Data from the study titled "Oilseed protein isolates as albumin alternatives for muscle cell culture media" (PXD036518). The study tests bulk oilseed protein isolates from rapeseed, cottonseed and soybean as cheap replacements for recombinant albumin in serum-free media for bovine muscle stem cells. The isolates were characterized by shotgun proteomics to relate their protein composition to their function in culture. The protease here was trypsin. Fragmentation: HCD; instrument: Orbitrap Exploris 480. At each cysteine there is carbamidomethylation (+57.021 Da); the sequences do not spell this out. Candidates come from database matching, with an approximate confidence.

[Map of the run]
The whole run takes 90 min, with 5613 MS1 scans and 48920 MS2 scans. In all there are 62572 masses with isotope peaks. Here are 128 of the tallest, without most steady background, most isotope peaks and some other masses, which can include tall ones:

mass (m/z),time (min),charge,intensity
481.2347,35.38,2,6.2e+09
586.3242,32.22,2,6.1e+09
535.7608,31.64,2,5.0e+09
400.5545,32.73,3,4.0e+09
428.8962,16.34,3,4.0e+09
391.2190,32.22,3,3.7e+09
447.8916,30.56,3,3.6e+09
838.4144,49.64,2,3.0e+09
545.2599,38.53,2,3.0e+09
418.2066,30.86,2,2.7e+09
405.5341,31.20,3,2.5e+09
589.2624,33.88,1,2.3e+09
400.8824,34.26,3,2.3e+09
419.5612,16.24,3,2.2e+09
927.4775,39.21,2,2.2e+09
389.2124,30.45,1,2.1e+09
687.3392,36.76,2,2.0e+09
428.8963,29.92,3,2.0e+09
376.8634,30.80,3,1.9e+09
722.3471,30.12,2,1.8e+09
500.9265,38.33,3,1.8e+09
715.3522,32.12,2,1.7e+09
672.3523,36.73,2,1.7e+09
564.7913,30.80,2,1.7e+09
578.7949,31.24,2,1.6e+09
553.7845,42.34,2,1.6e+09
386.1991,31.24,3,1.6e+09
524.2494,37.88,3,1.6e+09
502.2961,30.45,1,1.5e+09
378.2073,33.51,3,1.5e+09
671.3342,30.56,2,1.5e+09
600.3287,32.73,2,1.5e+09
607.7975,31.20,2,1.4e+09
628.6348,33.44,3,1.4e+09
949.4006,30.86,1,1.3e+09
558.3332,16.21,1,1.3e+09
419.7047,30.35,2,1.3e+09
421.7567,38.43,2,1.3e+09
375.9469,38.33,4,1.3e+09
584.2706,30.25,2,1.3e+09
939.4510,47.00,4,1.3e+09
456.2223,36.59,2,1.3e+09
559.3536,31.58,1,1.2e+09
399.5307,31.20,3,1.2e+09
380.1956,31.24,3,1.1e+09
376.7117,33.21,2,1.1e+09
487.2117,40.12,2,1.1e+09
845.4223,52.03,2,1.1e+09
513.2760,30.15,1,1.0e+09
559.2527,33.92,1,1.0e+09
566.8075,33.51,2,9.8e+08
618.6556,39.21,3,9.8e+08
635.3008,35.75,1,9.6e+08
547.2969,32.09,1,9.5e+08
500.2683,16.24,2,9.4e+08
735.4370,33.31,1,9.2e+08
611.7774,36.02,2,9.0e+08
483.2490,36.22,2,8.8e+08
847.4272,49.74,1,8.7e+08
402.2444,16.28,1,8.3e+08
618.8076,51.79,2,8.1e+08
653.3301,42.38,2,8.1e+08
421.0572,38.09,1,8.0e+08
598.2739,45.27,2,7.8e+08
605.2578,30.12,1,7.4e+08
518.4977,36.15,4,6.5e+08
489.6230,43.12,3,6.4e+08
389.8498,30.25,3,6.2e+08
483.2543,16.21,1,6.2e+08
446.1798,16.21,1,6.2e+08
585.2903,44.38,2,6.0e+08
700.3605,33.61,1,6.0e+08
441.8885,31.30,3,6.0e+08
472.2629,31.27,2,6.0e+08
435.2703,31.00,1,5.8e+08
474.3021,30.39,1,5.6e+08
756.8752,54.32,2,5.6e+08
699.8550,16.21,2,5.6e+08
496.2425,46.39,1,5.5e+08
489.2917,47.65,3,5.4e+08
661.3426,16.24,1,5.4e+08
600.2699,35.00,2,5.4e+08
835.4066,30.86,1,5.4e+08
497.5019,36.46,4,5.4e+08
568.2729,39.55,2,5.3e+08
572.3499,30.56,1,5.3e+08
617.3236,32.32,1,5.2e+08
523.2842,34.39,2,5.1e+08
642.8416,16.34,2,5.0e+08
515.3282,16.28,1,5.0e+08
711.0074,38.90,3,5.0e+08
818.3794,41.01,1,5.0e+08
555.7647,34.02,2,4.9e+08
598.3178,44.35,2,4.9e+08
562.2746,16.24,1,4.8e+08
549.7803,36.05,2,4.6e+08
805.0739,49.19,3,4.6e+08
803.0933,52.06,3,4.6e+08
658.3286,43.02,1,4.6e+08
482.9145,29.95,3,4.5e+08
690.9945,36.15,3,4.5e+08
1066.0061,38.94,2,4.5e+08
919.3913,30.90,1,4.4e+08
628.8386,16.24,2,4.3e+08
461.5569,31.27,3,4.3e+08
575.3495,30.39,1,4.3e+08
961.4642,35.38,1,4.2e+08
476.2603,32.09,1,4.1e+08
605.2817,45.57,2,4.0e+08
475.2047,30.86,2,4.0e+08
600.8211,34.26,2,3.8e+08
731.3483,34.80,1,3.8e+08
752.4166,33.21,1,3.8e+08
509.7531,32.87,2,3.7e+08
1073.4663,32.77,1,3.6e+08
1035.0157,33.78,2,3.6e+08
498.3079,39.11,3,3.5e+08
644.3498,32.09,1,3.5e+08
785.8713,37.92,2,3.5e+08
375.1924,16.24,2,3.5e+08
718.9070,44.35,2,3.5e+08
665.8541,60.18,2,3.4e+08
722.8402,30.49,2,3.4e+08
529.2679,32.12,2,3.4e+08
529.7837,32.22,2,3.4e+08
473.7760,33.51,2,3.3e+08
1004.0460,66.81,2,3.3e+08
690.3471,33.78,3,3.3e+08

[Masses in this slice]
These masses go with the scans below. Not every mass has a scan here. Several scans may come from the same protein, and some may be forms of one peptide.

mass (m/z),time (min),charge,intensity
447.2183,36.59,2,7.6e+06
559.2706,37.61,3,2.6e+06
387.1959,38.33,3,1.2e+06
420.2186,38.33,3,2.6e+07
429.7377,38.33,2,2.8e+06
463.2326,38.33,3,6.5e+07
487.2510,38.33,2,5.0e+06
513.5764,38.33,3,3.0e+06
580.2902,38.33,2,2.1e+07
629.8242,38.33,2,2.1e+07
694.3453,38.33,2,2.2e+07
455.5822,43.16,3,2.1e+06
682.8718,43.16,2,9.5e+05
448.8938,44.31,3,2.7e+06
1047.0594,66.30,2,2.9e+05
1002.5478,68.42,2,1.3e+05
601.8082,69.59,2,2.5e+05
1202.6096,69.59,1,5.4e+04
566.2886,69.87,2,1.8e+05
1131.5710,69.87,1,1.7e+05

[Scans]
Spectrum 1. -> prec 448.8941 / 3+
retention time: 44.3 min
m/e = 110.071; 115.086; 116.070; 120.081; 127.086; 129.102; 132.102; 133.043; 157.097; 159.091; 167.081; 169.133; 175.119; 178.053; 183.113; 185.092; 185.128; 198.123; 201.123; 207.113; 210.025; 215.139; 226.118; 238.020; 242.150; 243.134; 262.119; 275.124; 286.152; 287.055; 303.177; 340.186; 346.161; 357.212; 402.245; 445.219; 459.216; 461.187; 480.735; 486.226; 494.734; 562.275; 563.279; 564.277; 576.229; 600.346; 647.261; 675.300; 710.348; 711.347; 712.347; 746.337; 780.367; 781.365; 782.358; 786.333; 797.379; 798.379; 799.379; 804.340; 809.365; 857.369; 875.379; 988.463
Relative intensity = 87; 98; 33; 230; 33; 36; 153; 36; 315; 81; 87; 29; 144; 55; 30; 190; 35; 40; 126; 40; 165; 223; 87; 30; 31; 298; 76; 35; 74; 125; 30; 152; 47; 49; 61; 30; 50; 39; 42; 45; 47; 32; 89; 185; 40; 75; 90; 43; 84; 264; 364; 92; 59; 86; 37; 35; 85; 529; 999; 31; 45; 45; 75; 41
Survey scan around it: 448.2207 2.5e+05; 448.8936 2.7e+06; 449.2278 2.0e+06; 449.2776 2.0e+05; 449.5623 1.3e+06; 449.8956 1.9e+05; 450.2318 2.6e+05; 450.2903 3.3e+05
Candidate: IEVWDHHAPQL
Probability correct: 98%
Other candidates: none
From: Cruciferin (CRUA, P11090) (or a close relative)
Matched peaks:
799.379	y7-H2O
243.134	b2
215.139	a2
132.102	y1
340.186	y3-NH3
110.071	H immonium
159.091	W immonium
780.367	b6
459.216	b7²⁺
357.212	y3
494.734	b8²⁺
346.161	internal-HHA
988.463	b8
576.229	internal-WDHH
461.187	internal-DHHA
242.150	y2-H2O

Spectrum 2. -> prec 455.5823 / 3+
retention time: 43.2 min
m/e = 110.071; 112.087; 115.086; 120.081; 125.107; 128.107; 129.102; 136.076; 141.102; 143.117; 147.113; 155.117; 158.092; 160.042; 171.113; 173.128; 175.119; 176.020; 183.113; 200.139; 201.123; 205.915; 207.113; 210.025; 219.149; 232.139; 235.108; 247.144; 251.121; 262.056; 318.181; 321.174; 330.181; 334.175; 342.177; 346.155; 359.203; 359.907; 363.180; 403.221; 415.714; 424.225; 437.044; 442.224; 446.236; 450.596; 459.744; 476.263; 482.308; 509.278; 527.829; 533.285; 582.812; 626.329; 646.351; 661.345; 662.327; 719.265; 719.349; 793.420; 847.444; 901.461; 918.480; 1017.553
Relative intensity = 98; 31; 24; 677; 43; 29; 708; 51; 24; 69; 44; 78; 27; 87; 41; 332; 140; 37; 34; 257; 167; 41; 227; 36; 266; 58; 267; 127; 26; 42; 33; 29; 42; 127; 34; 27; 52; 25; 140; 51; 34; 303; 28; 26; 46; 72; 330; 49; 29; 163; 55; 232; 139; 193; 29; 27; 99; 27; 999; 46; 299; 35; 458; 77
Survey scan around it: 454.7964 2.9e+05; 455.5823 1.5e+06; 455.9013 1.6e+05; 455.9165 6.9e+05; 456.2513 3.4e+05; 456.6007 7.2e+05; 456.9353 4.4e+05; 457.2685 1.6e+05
Candidate: LSFVAKGEGLMGR
Probability correct: 99%
Other candidates: none
From: Cruciferin (CRUA, P11090) (or a close relative)
Matched peaks:
719.349	y7
120.081	F immonium
918.480	y9
173.128	a2
459.744	y9²⁺
424.225	y8²⁺
847.444	y8
235.108	internal-SF
219.149	internal-FV-CO
200.139	internal-AK
533.285	y5
207.113	internal-SF-CO
626.329	y12²⁺
201.123	b2
509.278	y10²⁺
175.119	y1
363.180	y3
582.812	y11²⁺
334.175	internal-SFV
247.144	internal-FV
662.327	y6
1017.553	y10
143.117	internal-VA-CO
232.139	y2
476.263	y4
330.181	b3-H2O
171.113	internal-VA
901.461	y9-NH3
415.714	y8-NH3²⁺
183.113	b2-H2O
318.181	internal-FVA
112.087	R-NH3 immonium
158.092	y1-NH3
346.155	y3-NH3

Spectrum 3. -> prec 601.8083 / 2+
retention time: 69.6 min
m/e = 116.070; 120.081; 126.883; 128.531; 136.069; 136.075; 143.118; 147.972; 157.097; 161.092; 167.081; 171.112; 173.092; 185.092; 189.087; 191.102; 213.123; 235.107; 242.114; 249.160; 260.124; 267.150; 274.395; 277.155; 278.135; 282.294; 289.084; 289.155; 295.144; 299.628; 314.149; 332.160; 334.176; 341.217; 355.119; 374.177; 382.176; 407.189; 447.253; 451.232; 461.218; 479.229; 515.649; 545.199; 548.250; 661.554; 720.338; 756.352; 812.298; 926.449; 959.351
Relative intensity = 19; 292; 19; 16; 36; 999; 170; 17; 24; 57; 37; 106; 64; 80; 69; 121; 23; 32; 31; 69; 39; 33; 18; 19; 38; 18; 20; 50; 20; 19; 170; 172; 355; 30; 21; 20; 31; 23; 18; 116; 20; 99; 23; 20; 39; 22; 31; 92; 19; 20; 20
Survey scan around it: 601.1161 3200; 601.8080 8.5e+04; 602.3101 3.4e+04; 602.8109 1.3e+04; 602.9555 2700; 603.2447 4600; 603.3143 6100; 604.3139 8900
Candidate: GLYLPSFFSTA
Probability correct: 98%
Other candidates: none
From: Cruciferin (CRUA, P11090) (or a close relative)
Matched peaks:
136.075	Y immonium
334.176	b3
120.081	F immonium
332.160	internal-PSF
143.118	a2
314.149	internal-PSF-H2O
191.102	y2
171.112	b2
479.229	internal-PSFF
756.352	y7
185.092	internal-PS
189.087	internal-ST
249.160	internal-LY-CO
173.092	y2-H2O
161.092	internal-ST-CO
260.124	y3-H2O
278.135	y3
167.081	internal-PS-H2O
267.150	internal-FF-CO
235.107	internal-SF
382.176	internal-SFF
157.097	internal-PS-CO
407.189	y4-H2O
295.144	internal-FF
277.155	internal-LY
447.253	b4

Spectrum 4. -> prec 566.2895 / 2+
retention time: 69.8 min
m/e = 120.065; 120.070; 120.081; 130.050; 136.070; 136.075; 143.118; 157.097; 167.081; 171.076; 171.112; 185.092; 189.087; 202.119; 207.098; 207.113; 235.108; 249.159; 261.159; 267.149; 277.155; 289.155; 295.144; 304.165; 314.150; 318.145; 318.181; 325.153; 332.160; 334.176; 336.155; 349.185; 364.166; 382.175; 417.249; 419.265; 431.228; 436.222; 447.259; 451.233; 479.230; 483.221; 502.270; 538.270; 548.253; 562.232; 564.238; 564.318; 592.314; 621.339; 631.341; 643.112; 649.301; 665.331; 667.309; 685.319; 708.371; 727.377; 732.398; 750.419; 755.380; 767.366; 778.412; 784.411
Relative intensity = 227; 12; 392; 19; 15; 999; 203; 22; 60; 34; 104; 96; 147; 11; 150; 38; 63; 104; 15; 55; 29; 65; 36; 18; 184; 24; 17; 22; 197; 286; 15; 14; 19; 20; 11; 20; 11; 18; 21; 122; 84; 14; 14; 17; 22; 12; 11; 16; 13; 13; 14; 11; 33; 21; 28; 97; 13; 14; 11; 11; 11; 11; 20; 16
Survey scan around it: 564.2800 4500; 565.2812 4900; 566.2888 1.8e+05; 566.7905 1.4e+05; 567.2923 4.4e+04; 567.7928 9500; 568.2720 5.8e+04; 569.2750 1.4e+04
Compared with scan 3, the neutral mass is about 71.04 Da lighter. The peaks in common include that scan's b2, b3 and b4. Shifted by that mass: that scan's y2 to 120.065 (y1 here), y3 to 207.098 (y2 here), y7 to 685.319 (y6 here).
Candidate: GLYLPSFFST
Probability correct: 99%
Other candidates: none
From: Cruciferin (CRUA, P11090) (or a close relative)
Matched peaks:
136.075	Y immonium
120.081	F immonium
334.176	b3
120.065	y1
143.118	a2
332.160	internal-PSF
314.150	internal-PSF-H2O
207.098	y2
189.087	y2-H2O
249.159	internal-LY-CO
171.112	b2
685.319	y6
185.092	internal-PS
479.230	internal-PSFF
235.108	internal-SF
167.081	internal-PS-H2O
267.149	internal-FF-CO
207.113	internal-SF-CO
295.144	internal-FF
277.155	internal-LY
667.309	y6-H2O
157.097	internal-PS-CO
447.259	b4
382.175	internal-SFF
778.412	b7
419.265	a4
364.166	internal-SFF-H2O
336.155	y3-H2O
483.221	y4-H2O
631.341	b6
750.419	a7

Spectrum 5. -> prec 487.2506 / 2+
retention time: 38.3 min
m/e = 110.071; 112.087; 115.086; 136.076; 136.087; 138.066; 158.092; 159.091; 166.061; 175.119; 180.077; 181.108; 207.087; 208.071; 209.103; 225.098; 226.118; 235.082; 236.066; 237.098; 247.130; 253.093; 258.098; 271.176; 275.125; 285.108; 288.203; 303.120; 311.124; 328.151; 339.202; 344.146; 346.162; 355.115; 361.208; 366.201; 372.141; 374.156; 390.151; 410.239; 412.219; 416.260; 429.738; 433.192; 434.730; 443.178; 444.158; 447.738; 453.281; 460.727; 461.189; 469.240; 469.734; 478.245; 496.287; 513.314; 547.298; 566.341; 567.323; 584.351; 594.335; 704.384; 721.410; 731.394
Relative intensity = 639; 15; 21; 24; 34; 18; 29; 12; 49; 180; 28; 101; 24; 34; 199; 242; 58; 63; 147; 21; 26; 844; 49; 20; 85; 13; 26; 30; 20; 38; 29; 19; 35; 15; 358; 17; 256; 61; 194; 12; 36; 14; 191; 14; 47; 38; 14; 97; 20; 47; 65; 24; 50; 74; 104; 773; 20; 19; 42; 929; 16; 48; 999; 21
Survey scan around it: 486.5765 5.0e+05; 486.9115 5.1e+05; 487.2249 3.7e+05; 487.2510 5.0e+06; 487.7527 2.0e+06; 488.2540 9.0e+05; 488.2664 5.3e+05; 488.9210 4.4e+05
Candidate: DHHAPQLR
Probability correct: 99%
Other candidates: none
From: Cruciferin (CRUA, P11090) (or a close relative)
Matched peaks:
721.410	y6
584.351	y5
253.093	b2
513.314	y4
110.071	H immonium
361.208	y6²⁺
372.141	b3-H2O
225.098	a2
209.103	internal-HA
390.151	b3
429.738	y7²⁺
175.119	y1
496.287	y4-NH3
181.108	internal-HA-CO
275.125	internal-HH
478.245	p-H2O²⁺
461.189	b4
235.082	b2-H2O
226.118	internal-PQ
704.384	y6-NH3
567.323	y5-NH3
443.178	b4-H2O
346.162	internal-HHA
339.202	internal-PQL
158.092	y1-NH3
247.130	internal-HH-CO
288.203	y2
271.176	y2-NH3
112.087	R-NH3 immonium
416.260	y3
433.192	a4
410.239	internal-APQL

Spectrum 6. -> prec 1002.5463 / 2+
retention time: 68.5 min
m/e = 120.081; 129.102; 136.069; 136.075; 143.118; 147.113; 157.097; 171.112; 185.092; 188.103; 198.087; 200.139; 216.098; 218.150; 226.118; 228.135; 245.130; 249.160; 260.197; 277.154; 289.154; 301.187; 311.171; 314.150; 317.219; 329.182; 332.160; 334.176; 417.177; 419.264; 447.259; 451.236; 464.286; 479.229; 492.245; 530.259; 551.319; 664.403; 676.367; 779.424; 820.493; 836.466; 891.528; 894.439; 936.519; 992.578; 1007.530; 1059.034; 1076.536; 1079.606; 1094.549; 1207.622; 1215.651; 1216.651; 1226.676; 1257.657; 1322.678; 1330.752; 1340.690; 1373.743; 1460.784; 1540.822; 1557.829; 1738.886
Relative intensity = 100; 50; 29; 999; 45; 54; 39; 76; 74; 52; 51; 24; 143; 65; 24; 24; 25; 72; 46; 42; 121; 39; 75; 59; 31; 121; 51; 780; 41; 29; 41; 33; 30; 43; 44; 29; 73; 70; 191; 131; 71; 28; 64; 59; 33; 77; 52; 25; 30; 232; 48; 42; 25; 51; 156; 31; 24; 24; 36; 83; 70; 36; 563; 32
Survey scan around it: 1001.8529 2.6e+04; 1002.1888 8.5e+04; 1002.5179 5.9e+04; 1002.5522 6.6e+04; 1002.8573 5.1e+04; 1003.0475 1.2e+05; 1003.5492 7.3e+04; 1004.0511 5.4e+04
Against scan 3, the neutral mass is about 801.48 Da heavier. Recurring here: scan 3's b2, b3 and b4. Shifted by that mass: scan 3's y2 to 992.578 (y9 here), y3 to 1079.606 (y10 here), y7 to 1557.829 (y14 here).
Candidate: GLYLPSFFSTARLSFVAK
Probability correct: 99%
Other candidates: none
From: Cruciferin (CRUA, P11090)
Matched peaks:
136.075	Y immonium
334.176	b3
1557.829	y14
1079.606	y10
1226.676	y11
779.424	y14²⁺
120.081	F immonium
1373.743	y12
992.578	y9
171.112	b2
185.092	internal-PS
551.319	y5
249.160	internal-LY-CO
820.493	y7
664.403	y6
1460.784	y13
218.150	y2
891.528	y8
314.150	internal-PSF-H2O
147.113	y1
332.160	internal-PSF
129.102	y1-H2O
143.118	a2
479.229	internal-PSFF
277.154	internal-LY
447.259	b4
157.097	internal-PS-CO
1340.690	b12
1540.822	b14
317.219	y3
464.286	y4
419.264	a4
200.139	y2-H2O
1322.678	b12-H2O

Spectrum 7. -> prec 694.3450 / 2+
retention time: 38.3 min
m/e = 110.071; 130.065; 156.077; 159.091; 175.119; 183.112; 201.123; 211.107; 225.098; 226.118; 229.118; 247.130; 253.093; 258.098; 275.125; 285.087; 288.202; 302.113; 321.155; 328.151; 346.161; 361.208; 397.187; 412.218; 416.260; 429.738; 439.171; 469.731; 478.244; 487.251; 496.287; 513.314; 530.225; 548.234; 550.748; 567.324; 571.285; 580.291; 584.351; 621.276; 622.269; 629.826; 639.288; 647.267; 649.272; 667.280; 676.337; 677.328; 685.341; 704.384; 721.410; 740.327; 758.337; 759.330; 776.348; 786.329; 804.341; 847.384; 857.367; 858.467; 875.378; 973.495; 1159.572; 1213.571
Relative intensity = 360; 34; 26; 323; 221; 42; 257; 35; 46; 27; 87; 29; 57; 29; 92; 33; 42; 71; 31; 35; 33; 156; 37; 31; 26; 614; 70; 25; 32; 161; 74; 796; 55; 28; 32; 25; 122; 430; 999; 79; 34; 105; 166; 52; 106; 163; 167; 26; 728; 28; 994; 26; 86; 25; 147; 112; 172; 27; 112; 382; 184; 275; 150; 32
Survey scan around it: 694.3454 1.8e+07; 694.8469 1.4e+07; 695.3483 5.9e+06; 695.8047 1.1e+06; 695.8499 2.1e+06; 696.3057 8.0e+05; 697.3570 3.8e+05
Against scan 5, this peptide measures about 414.19 Da heavier. The two peak together, so the shorter may have broken off the longer in the ion source. The peaks in common include that scan's y1, y2, y3, y4, y5, y6, y6²⁺ and y7²⁺. Shifted by that mass: that scan's b2 to 667.280 (b5 here), b3 to 804.341 (b6 here), b4 to 875.378 (b7 here).
Candidate: EVWDHHAPQLR
Probability correct: 99%
Other candidates: none
From: Cruciferin (CRUA, P11090) (or a close relative)
Matched peaks:
584.351	y5
721.410	y6
513.314	y4
685.341	p-H2O²⁺
429.738	y7²⁺
580.291	y9²⁺
858.467	y7
110.071	H immonium
159.091	W immonium
973.495	y8
201.123	a2
175.119	y1
875.378	b7
804.341	b6
639.288	a5
667.280	b5
487.251	y8²⁺
361.208	y6²⁺
1159.572	y9
776.348	a6
571.285	y9-H2O²⁺
857.367	b7-H2O
786.329	b6-H2O
649.272	b5-H2O
629.826	y10²⁺
275.125	internal-HH
229.118	b2
496.287	y4-NH3
302.113	internal-WD
439.171	internal-WDH
253.093	internal-DH
530.225	b4
225.098	internal-DH-CO
288.202	y2
397.187	b3-H2O
211.107	b2-H2O
346.161	internal-HHA
550.748	b9²⁺
1213.571	b10
478.244	y8-H2O²⁺
247.130	internal-HH-CO
704.384	y6-NH3
226.118	internal-PQ
847.384	a7
416.260	y3
567.324	y5-NH3

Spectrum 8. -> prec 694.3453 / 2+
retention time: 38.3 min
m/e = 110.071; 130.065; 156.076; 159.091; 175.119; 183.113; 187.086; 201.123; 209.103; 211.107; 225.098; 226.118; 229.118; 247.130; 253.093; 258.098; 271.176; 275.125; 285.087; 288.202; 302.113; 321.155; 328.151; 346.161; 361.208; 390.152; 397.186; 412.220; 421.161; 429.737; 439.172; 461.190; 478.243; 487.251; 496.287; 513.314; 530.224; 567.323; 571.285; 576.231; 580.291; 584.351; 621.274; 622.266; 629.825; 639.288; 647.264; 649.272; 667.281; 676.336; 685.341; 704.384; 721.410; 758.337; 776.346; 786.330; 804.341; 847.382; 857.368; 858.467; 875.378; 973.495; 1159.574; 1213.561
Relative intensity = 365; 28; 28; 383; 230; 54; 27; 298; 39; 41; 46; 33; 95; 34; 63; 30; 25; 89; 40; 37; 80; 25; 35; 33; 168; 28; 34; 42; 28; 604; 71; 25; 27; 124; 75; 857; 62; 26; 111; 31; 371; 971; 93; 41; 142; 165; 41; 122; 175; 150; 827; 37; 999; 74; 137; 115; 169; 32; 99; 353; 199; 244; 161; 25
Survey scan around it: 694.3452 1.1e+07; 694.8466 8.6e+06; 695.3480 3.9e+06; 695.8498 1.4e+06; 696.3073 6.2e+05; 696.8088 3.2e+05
The same precursor as scan 7 and at about the same time. Recurring here: that scan's y6²⁺, y7, y7²⁺, y8, y8²⁺, y9, y9²⁺ and y10²⁺.
Candidate: EVWDHHAPQLR
Probability correct: 99%
Other candidates: none
From: Cruciferin (CRUA, P11090) (or a close relative)
Matched peaks:
721.410	y6
584.351	y5
513.314	y4
685.341	p-H2O²⁺
429.737	y7²⁺
159.091	W immonium
580.291	y9²⁺
110.071	H immonium
858.467	y7
201.123	a2
973.495	y8
175.119	y1
875.378	b7
667.281	b5
804.341	b6
361.208	y6²⁺
639.288	a5
1159.574	y9
629.825	y10²⁺
776.346	a6
487.251	y8²⁺
649.272	b5-H2O
786.330	b6-H2O
571.285	y9-H2O²⁺
857.368	b7-H2O
229.118	b2
275.125	internal-HH
302.113	internal-WD
496.287	y4-NH3
439.172	internal-WDH
253.093	internal-DH
530.224	b4
225.098	internal-DH-CO
211.107	b2-H2O
209.103	internal-HA
704.384	y6-NH3
288.202	y2
247.130	internal-HH-CO
397.186	b3-H2O
226.118	internal-PQ
346.161	internal-HHA
847.382	a7
576.231	internal-WDHH
390.152	internal-DHH
478.243	y8-H2O²⁺
567.323	y5-NH3
271.176	y2-NH3
461.190	internal-DHHA

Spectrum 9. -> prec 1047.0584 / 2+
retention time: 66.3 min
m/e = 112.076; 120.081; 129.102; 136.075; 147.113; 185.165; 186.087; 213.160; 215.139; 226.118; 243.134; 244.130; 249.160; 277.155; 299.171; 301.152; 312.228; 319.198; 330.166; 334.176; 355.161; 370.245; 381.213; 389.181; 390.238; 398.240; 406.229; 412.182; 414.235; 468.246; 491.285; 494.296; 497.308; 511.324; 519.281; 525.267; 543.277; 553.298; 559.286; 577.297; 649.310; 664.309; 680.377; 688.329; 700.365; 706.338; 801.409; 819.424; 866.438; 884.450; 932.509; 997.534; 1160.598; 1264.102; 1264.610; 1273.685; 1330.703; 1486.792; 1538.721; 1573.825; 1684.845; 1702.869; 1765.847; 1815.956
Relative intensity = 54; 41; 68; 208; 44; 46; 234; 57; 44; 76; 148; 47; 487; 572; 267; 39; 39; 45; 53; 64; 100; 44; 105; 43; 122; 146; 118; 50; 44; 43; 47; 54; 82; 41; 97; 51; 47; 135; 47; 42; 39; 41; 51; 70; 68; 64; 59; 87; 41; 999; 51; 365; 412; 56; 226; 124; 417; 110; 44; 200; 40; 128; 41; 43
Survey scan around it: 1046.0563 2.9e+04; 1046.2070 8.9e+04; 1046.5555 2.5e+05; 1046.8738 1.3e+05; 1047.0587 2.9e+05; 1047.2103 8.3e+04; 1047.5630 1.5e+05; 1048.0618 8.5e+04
Candidate: YIIESKGLYLPSFFSTAR selected as M+1
Probability correct: 40%
Other candidates: other (confidence 60%)
From: Cruciferin (CRUA, P11090), if the peptide is right
Matched peaks:
277.155	b2
249.160	a2
136.075	Y immonium
1573.825	y14
1702.869	y15
390.238	b3
1486.792	y13
519.281	b4
334.176	internal-GLY
330.166	internal-IES
491.285	a4
1815.956	y16
120.081	F immonium
1684.845	y15-H2O

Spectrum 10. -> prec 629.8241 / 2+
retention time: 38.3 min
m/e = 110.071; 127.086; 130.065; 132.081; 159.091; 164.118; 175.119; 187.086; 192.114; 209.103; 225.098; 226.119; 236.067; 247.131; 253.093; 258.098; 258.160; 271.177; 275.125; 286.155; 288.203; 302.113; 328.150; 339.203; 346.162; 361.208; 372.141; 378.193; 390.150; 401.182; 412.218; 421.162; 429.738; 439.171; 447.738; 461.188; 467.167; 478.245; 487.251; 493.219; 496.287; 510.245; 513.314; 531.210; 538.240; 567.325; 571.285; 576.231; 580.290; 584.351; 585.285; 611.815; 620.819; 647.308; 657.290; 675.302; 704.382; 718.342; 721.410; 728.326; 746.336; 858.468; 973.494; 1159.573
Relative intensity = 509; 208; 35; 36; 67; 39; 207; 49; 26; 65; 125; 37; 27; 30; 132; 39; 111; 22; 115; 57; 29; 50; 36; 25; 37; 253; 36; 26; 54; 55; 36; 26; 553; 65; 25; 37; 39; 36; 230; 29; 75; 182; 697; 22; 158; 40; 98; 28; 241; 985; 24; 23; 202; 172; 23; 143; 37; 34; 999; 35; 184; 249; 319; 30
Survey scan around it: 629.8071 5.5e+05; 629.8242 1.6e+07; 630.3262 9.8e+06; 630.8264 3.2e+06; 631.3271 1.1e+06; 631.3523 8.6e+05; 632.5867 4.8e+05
Relative to scan 7, this peptide measures about 129.04 Da lighter. The two peak together, so the shorter may have broken off the longer in the ion source. Shared peaks include that scan's y6, y6²⁺, y7, y7²⁺, y8, y8²⁺, y9 and y9²⁺. Shifted by that mass: scan 7's b4 to 401.182 (b3 here), b5 to 538.240 (b4 here), b6 to 675.302 (b5 here), b7 to 746.336 (b6 here).
Candidate: VWDHHAPQLR
Probability correct: 99%
Other candidates: none
From: Cruciferin (CRUA, P11090) (or a close relative)
Matched peaks:
721.410	y6
584.351	y5
513.314	y4
429.738	y7²⁺
110.071	H immonium
973.494	y8
361.208	y6²⁺
858.468	y7
580.290	y9²⁺
487.251	y8²⁺
175.119	y1
620.819	p-H2O²⁺
746.336	b6
510.245	a4
647.308	a5
538.240	b4
675.302	b5
253.093	internal-DH
225.098	internal-DH-CO
275.125	internal-HH
258.160	a2
571.285	y9-H2O²⁺
496.287	y4-NH3
159.091	W immonium
439.171	internal-WDH
209.103	internal-HA
286.155	b2
401.182	b3
390.150	internal-DHH
302.113	internal-WD
567.325	y5-NH3
346.162	internal-HHA
704.382	y6-NH3
461.188	internal-DHHA
226.119	internal-PQ
478.245	y8-H2O²⁺
728.326	b6-H2O
718.342	a6
1159.573	y9
247.131	internal-HH-CO
288.203	y2
576.231	internal-WDHH
339.203	internal-PQL
657.290	b5-H2O
271.177	y2-NH3

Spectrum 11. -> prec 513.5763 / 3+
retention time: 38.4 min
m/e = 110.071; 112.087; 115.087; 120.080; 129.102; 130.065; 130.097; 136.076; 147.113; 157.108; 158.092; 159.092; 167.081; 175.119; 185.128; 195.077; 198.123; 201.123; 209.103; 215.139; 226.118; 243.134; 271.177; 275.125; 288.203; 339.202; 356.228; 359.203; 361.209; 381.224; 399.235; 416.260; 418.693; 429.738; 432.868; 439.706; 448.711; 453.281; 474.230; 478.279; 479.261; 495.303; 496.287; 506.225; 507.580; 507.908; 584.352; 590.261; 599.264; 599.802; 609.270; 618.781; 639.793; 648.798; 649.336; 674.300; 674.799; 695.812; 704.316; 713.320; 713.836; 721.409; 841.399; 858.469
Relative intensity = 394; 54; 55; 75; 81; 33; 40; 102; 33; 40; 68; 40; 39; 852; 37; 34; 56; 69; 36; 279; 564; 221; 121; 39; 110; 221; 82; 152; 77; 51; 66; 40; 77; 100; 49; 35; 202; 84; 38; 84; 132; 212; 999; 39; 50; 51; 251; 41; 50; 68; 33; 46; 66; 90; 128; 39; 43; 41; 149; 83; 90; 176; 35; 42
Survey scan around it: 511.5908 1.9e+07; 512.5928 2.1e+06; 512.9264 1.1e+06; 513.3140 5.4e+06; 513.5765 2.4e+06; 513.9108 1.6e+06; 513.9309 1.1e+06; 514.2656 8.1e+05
Compared with scan 8, the neutral mass is about 151.03 Da heavier. The two peak together, so the shorter may have broken off the longer in the ion source. The peaks in common include that scan's y1, y2, y5, y6, y6²⁺, y7 and y7²⁺.
Candidate: IEVWDHHAPQLR with a calcium ion in place of two protons (+37.947 Da) (unlocalised)
Probability correct: 90%
Other candidates: none
From: Cruciferin (CRUA, P11090) (or a close relative)
Matched peaks:
496.287	y4-NH3
175.119	y1
226.118	internal-PQ
110.071	H immonium
215.139	a2
584.352	y5
243.134	b2
339.202	internal-PQL
495.303	y4-H2O
721.409	y6
704.316	y11-H2O²⁺
271.177	y2-NH3
288.203	y2
429.738	y7²⁺
648.798	y10²⁺
713.320	y11²⁺
361.209	y6²⁺
158.092	y1-NH3
399.235	y3-NH3
639.793	y10-H2O²⁺
198.123	internal-PQ-CO
112.087	R-NH3 immonium
599.264	y9²⁺
432.868	y10³⁺
858.469	y7
590.261	y9-H2O²⁺
159.092	W immonium
157.108	y1-H2O
416.260	y3
275.125	internal-HH
506.225	y8²⁺
209.103	internal-HA

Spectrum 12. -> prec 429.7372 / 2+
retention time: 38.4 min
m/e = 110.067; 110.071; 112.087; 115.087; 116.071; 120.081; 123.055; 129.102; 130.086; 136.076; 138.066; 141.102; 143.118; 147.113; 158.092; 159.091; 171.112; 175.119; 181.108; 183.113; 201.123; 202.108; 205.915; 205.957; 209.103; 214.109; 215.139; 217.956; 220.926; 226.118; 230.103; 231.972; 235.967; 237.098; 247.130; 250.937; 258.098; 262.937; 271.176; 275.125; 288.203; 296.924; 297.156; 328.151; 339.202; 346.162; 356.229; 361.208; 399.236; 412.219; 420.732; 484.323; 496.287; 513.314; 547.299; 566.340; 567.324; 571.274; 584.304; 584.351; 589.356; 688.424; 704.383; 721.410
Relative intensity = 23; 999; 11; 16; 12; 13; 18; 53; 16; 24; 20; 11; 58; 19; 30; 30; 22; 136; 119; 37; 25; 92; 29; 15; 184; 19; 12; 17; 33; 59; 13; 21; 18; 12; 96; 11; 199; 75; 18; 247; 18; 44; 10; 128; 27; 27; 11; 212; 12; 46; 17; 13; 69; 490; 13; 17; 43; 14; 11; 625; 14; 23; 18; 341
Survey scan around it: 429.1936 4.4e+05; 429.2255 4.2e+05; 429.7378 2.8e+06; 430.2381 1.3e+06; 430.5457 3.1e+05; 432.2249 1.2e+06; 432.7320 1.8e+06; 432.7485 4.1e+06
Against scan 5, this peptide measures about 115.03 Da lighter. The two peak together, so the shorter may have broken off the longer in the ion source. Recurring here: scan 5's y1, y2, y4, y5, y6 and y6²⁺. Moved by the same mass: scan 5's b3 to 275.125 (b2 here), b4 to 346.162 (b3 here).
Candidate: HHAPQLR
Probability correct: 98%
Other candidates: none
From: Cruciferin (CRUA, P11090) (or a close relative)
Matched peaks:
110.071	H immonium
584.351	y5
513.314	y4
721.410	y6
275.125	b2
361.208	y6²⁺
209.103	internal-HA
175.119	y1
328.151	b3-H2O
181.108	internal-HA-CO
247.130	a2
496.287	y4-NH3
226.118	internal-PQ
567.324	y5-NH3
158.092	y1-NH3
346.162	b3
339.202	internal-PQL
271.176	y2-NH3
288.203	y2
704.383	y6-NH3
420.732	p-H2O²⁺
571.274	b5
399.236	y3-NH3
112.087	R-NH3 immonium
297.156	internal-APQ

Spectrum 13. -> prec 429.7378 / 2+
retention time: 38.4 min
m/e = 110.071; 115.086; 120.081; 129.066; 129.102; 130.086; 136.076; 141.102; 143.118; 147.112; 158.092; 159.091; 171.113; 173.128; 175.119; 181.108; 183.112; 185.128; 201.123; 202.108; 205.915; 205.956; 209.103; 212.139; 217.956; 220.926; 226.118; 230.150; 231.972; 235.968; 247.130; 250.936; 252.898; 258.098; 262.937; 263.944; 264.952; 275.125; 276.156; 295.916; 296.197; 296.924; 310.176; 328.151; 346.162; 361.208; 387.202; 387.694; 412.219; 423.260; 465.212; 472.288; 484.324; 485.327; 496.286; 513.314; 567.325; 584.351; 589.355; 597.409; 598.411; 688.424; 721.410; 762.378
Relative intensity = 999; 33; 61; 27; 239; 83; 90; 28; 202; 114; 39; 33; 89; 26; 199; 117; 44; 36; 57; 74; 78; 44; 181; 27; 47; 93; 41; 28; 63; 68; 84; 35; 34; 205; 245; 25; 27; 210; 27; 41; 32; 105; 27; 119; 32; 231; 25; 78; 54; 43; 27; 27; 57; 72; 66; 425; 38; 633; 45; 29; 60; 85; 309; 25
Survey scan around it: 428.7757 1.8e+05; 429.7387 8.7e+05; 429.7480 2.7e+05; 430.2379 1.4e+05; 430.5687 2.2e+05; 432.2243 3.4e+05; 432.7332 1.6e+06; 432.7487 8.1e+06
The same precursor as scan 12 and at about the same time. The peaks in common include scan 12's b2, b3, y1, y4, y5, y6 and y6²⁺.
Candidate: HHAPQLR
Probability correct: 95%
Other candidates: none
From: Cruciferin (CRUA, P11090) (or a close relative)
Matched peaks:
110.071	H immonium
584.351	y5
513.314	y4
721.410	y6
361.208	y6²⁺
275.125	b2
175.119	y1
209.103	internal-HA
328.151	b3-H2O
181.108	internal-HA-CO
247.130	a2
496.286	y4-NH3
226.118	internal-PQ
158.092	y1-NH3
567.325	y5-NH3
346.162	b3

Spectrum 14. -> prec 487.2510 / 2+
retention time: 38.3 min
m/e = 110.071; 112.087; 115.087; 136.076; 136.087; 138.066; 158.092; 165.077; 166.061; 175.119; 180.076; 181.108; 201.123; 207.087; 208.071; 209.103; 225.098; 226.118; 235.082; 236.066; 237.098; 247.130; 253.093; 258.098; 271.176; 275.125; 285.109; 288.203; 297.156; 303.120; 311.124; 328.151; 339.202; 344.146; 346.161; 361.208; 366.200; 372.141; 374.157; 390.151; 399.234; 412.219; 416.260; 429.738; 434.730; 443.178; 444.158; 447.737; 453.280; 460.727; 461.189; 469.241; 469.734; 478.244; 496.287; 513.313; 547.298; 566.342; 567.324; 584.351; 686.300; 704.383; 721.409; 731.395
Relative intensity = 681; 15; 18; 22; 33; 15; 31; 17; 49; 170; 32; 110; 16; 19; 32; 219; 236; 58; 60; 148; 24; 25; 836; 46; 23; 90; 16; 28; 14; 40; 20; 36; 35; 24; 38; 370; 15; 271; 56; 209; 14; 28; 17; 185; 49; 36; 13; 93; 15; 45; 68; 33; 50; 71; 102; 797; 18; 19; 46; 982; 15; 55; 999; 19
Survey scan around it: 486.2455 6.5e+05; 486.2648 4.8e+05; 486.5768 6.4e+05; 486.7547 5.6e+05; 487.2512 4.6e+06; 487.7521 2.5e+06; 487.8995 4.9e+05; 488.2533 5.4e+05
The same precursor as scan 5 and at about the same time. Shared peaks include that scan's y1, y2, y3, y4, y5, y6, y6²⁺ and y7²⁺.
Candidate: DHHAPQLR
Probability correct: 99%
Other candidates: none
From: Cruciferin (CRUA, P11090) (or a close relative)
Matched peaks:
721.409	y6
584.351	y5
253.093	b2
513.313	y4
110.071	H immonium
361.208	y6²⁺
372.141	b3-H2O
225.098	a2
209.103	internal-HA
390.151	b3
429.738	y7²⁺
175.119	y1
181.108	internal-HA-CO
496.287	y4-NH3
275.125	internal-HH
478.244	p-H2O²⁺
461.189	b4
235.082	b2-H2O
226.118	internal-PQ
704.383	y6-NH3
567.324	y5-NH3
346.161	internal-HHA
443.178	b4-H2O
339.202	internal-PQL
158.092	y1-NH3
288.203	y2
247.130	internal-HH-CO
271.176	y2-NH3
416.260	y3
686.300	b6
112.087	R-NH3 immonium
399.234	y3-NH3
297.156	internal-APQ

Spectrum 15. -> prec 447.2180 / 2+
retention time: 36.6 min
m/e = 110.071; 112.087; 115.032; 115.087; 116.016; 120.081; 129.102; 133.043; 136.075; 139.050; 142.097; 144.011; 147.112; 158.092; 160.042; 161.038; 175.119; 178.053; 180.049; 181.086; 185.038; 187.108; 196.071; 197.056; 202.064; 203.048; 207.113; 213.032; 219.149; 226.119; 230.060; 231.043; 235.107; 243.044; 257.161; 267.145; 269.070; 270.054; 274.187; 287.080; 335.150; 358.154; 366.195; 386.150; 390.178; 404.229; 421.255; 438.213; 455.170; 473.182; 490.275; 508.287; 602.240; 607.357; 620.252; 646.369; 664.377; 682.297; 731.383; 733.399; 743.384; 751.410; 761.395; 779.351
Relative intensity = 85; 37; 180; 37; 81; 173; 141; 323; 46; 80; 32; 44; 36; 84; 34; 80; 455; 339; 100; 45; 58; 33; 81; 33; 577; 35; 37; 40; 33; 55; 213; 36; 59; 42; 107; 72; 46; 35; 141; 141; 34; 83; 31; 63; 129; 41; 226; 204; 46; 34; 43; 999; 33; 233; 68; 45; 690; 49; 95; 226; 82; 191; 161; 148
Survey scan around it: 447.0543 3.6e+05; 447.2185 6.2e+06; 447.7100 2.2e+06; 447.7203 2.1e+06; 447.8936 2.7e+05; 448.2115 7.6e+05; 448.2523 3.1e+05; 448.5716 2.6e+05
Candidate: CS(-18.01)GVSFVR
Probability correct: 90%
Other candidates: none
From: Cruciferin (CRUA, P11090) (or a close relative)
Matched peaks:
508.287	y4
664.377	y6
202.064	a2
175.119	y1
133.043	a1
607.357	y5
421.255	y3
733.399	y7
230.060	b2
438.213	p-H2O²⁺
120.081	F immonium
274.187	y2
287.080	b3
257.161	y2-NH3
158.092	y1-NH3
358.154	a4
620.252	b6
386.150	b4
235.107	internal-SF
226.119	internal-S(-18.01)GV
269.070	b3-H2O
455.170	b5-H2O
646.369	y6-H2O
490.275	y4-H2O
404.229	y3-NH3
112.087	R-NH3 immonium
207.113	internal-SF-CO
473.182	b5
187.108	internal-VS
602.240	b6-H2O

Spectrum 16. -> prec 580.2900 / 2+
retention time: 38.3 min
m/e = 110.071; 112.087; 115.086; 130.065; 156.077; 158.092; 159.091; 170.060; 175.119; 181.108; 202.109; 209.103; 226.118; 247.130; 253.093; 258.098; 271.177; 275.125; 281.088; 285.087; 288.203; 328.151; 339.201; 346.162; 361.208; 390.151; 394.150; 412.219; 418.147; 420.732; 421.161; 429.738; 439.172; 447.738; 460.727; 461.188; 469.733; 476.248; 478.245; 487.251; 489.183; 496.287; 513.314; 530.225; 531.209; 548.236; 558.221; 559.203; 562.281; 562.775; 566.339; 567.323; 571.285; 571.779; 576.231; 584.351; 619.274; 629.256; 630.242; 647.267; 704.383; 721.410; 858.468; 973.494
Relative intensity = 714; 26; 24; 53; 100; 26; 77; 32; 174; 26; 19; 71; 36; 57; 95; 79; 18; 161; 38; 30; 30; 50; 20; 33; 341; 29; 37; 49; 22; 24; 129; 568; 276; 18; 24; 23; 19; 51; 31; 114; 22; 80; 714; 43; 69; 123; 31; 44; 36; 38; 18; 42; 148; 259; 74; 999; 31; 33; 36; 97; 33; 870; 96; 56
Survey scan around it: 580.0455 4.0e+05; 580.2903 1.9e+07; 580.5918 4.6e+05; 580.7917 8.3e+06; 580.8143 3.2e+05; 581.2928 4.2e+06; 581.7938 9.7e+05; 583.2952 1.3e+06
Relative to scan 10, this peptide measures about 99.07 Da lighter. The two peak together, so the shorter may have broken off the longer in the ion source. Recurring here: that scan's y4, y5, y6, y6²⁺, y7, y7²⁺, y8 and y8²⁺. Moved by the same mass: scan 10's b4 to 439.172 (b3 here), b5 to 576.231 (b4 here), b6 to 647.267 (b5 here).
Candidate: WDHHAPQLR
Probability correct: 99%
Other candidates: none
From: Cruciferin (CRUA, P11090) (or a close relative)
Matched peaks:
584.351	y5
721.410	y6
513.314	y4
110.071	H immonium
429.738	y7²⁺
361.208	y6²⁺
439.172	b3
571.779	p-NH3²⁺
175.119	y1
275.125	internal-HH
571.285	p-H2O²⁺
421.161	b3-H2O
548.236	a4
487.251	y8²⁺
647.267	b5
858.468	y7
253.093	internal-DH
496.287	y4-NH3
159.091	W immonium
576.231	b4
209.103	internal-HA
247.130	internal-HH-CO
973.494	y8
567.323	y5-NH3
226.118	internal-PQ
704.383	y6-NH3
629.256	b5-H2O
346.162	internal-HHA
558.221	b4-H2O
619.274	a5
478.245	y8-H2O²⁺
288.203	y2
390.151	internal-DHH
181.108	internal-HA-CO
158.092	y1-NH3
112.087	R-NH3 immonium
461.188	internal-DHHA
339.201	internal-PQL
271.177	y2-NH3

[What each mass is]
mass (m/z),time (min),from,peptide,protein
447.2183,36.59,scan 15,CS(-18.01)GVSFVR,CRUA (or a close relative)
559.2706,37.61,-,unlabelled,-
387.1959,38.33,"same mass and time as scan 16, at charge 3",WDHHAPQLR,CRUA (or a close relative)
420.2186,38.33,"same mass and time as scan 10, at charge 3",VWDHHAPQLR,CRUA (or a close relative)
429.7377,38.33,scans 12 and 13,HHAPQLR,CRUA (or a close relative)
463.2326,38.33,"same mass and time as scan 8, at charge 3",EVWDHHAPQLR,CRUA (or a close relative)
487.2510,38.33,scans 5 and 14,DHHAPQLR,CRUA (or a close relative)
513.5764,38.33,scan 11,IEVWDHHAPQLR + a calcium ion in place of two protons (+37.947 Da) (site open),CRUA (or a close relative)
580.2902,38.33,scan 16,WDHHAPQLR,CRUA (or a close relative)
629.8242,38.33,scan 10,VWDHHAPQLR,CRUA (or a close relative)
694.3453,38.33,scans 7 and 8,EVWDHHAPQLR,CRUA (or a close relative)
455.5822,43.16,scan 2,LSFVAKGEGLMGR,CRUA (or a close relative)
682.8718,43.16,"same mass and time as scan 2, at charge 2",LSFVAKGEGLMGR,CRUA (or a close relative)
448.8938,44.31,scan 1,IEVWDHHAPQL,CRUA (or a close relative)
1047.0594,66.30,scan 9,YIIESKGLYLPSFFSTAR selected as M+1 (only a guess),"CRUA, if the peptide is right"
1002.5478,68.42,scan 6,GLYLPSFFSTARLSFVAK,CRUA
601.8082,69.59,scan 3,GLYLPSFFSTA,CRUA (or a close relative)
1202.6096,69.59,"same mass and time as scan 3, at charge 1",GLYLPSFFSTA,CRUA (or a close relative)
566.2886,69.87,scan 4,GLYLPSFFST,CRUA (or a close relative)
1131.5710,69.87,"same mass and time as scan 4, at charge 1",GLYLPSFFST,CRUA (or a close relative)

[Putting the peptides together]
- Scans 1, 2, 3, 4, 5, 6, 7, 8, 10, 11, 12, 13, 14, 15 and 16: 12 peptides of Cruciferin (CRUA, P11090). These scans cover residues 51-70 and 77-101 of its 488 residues. 11 of the peptides could also come from a close relative. Scan 9 may belong here too.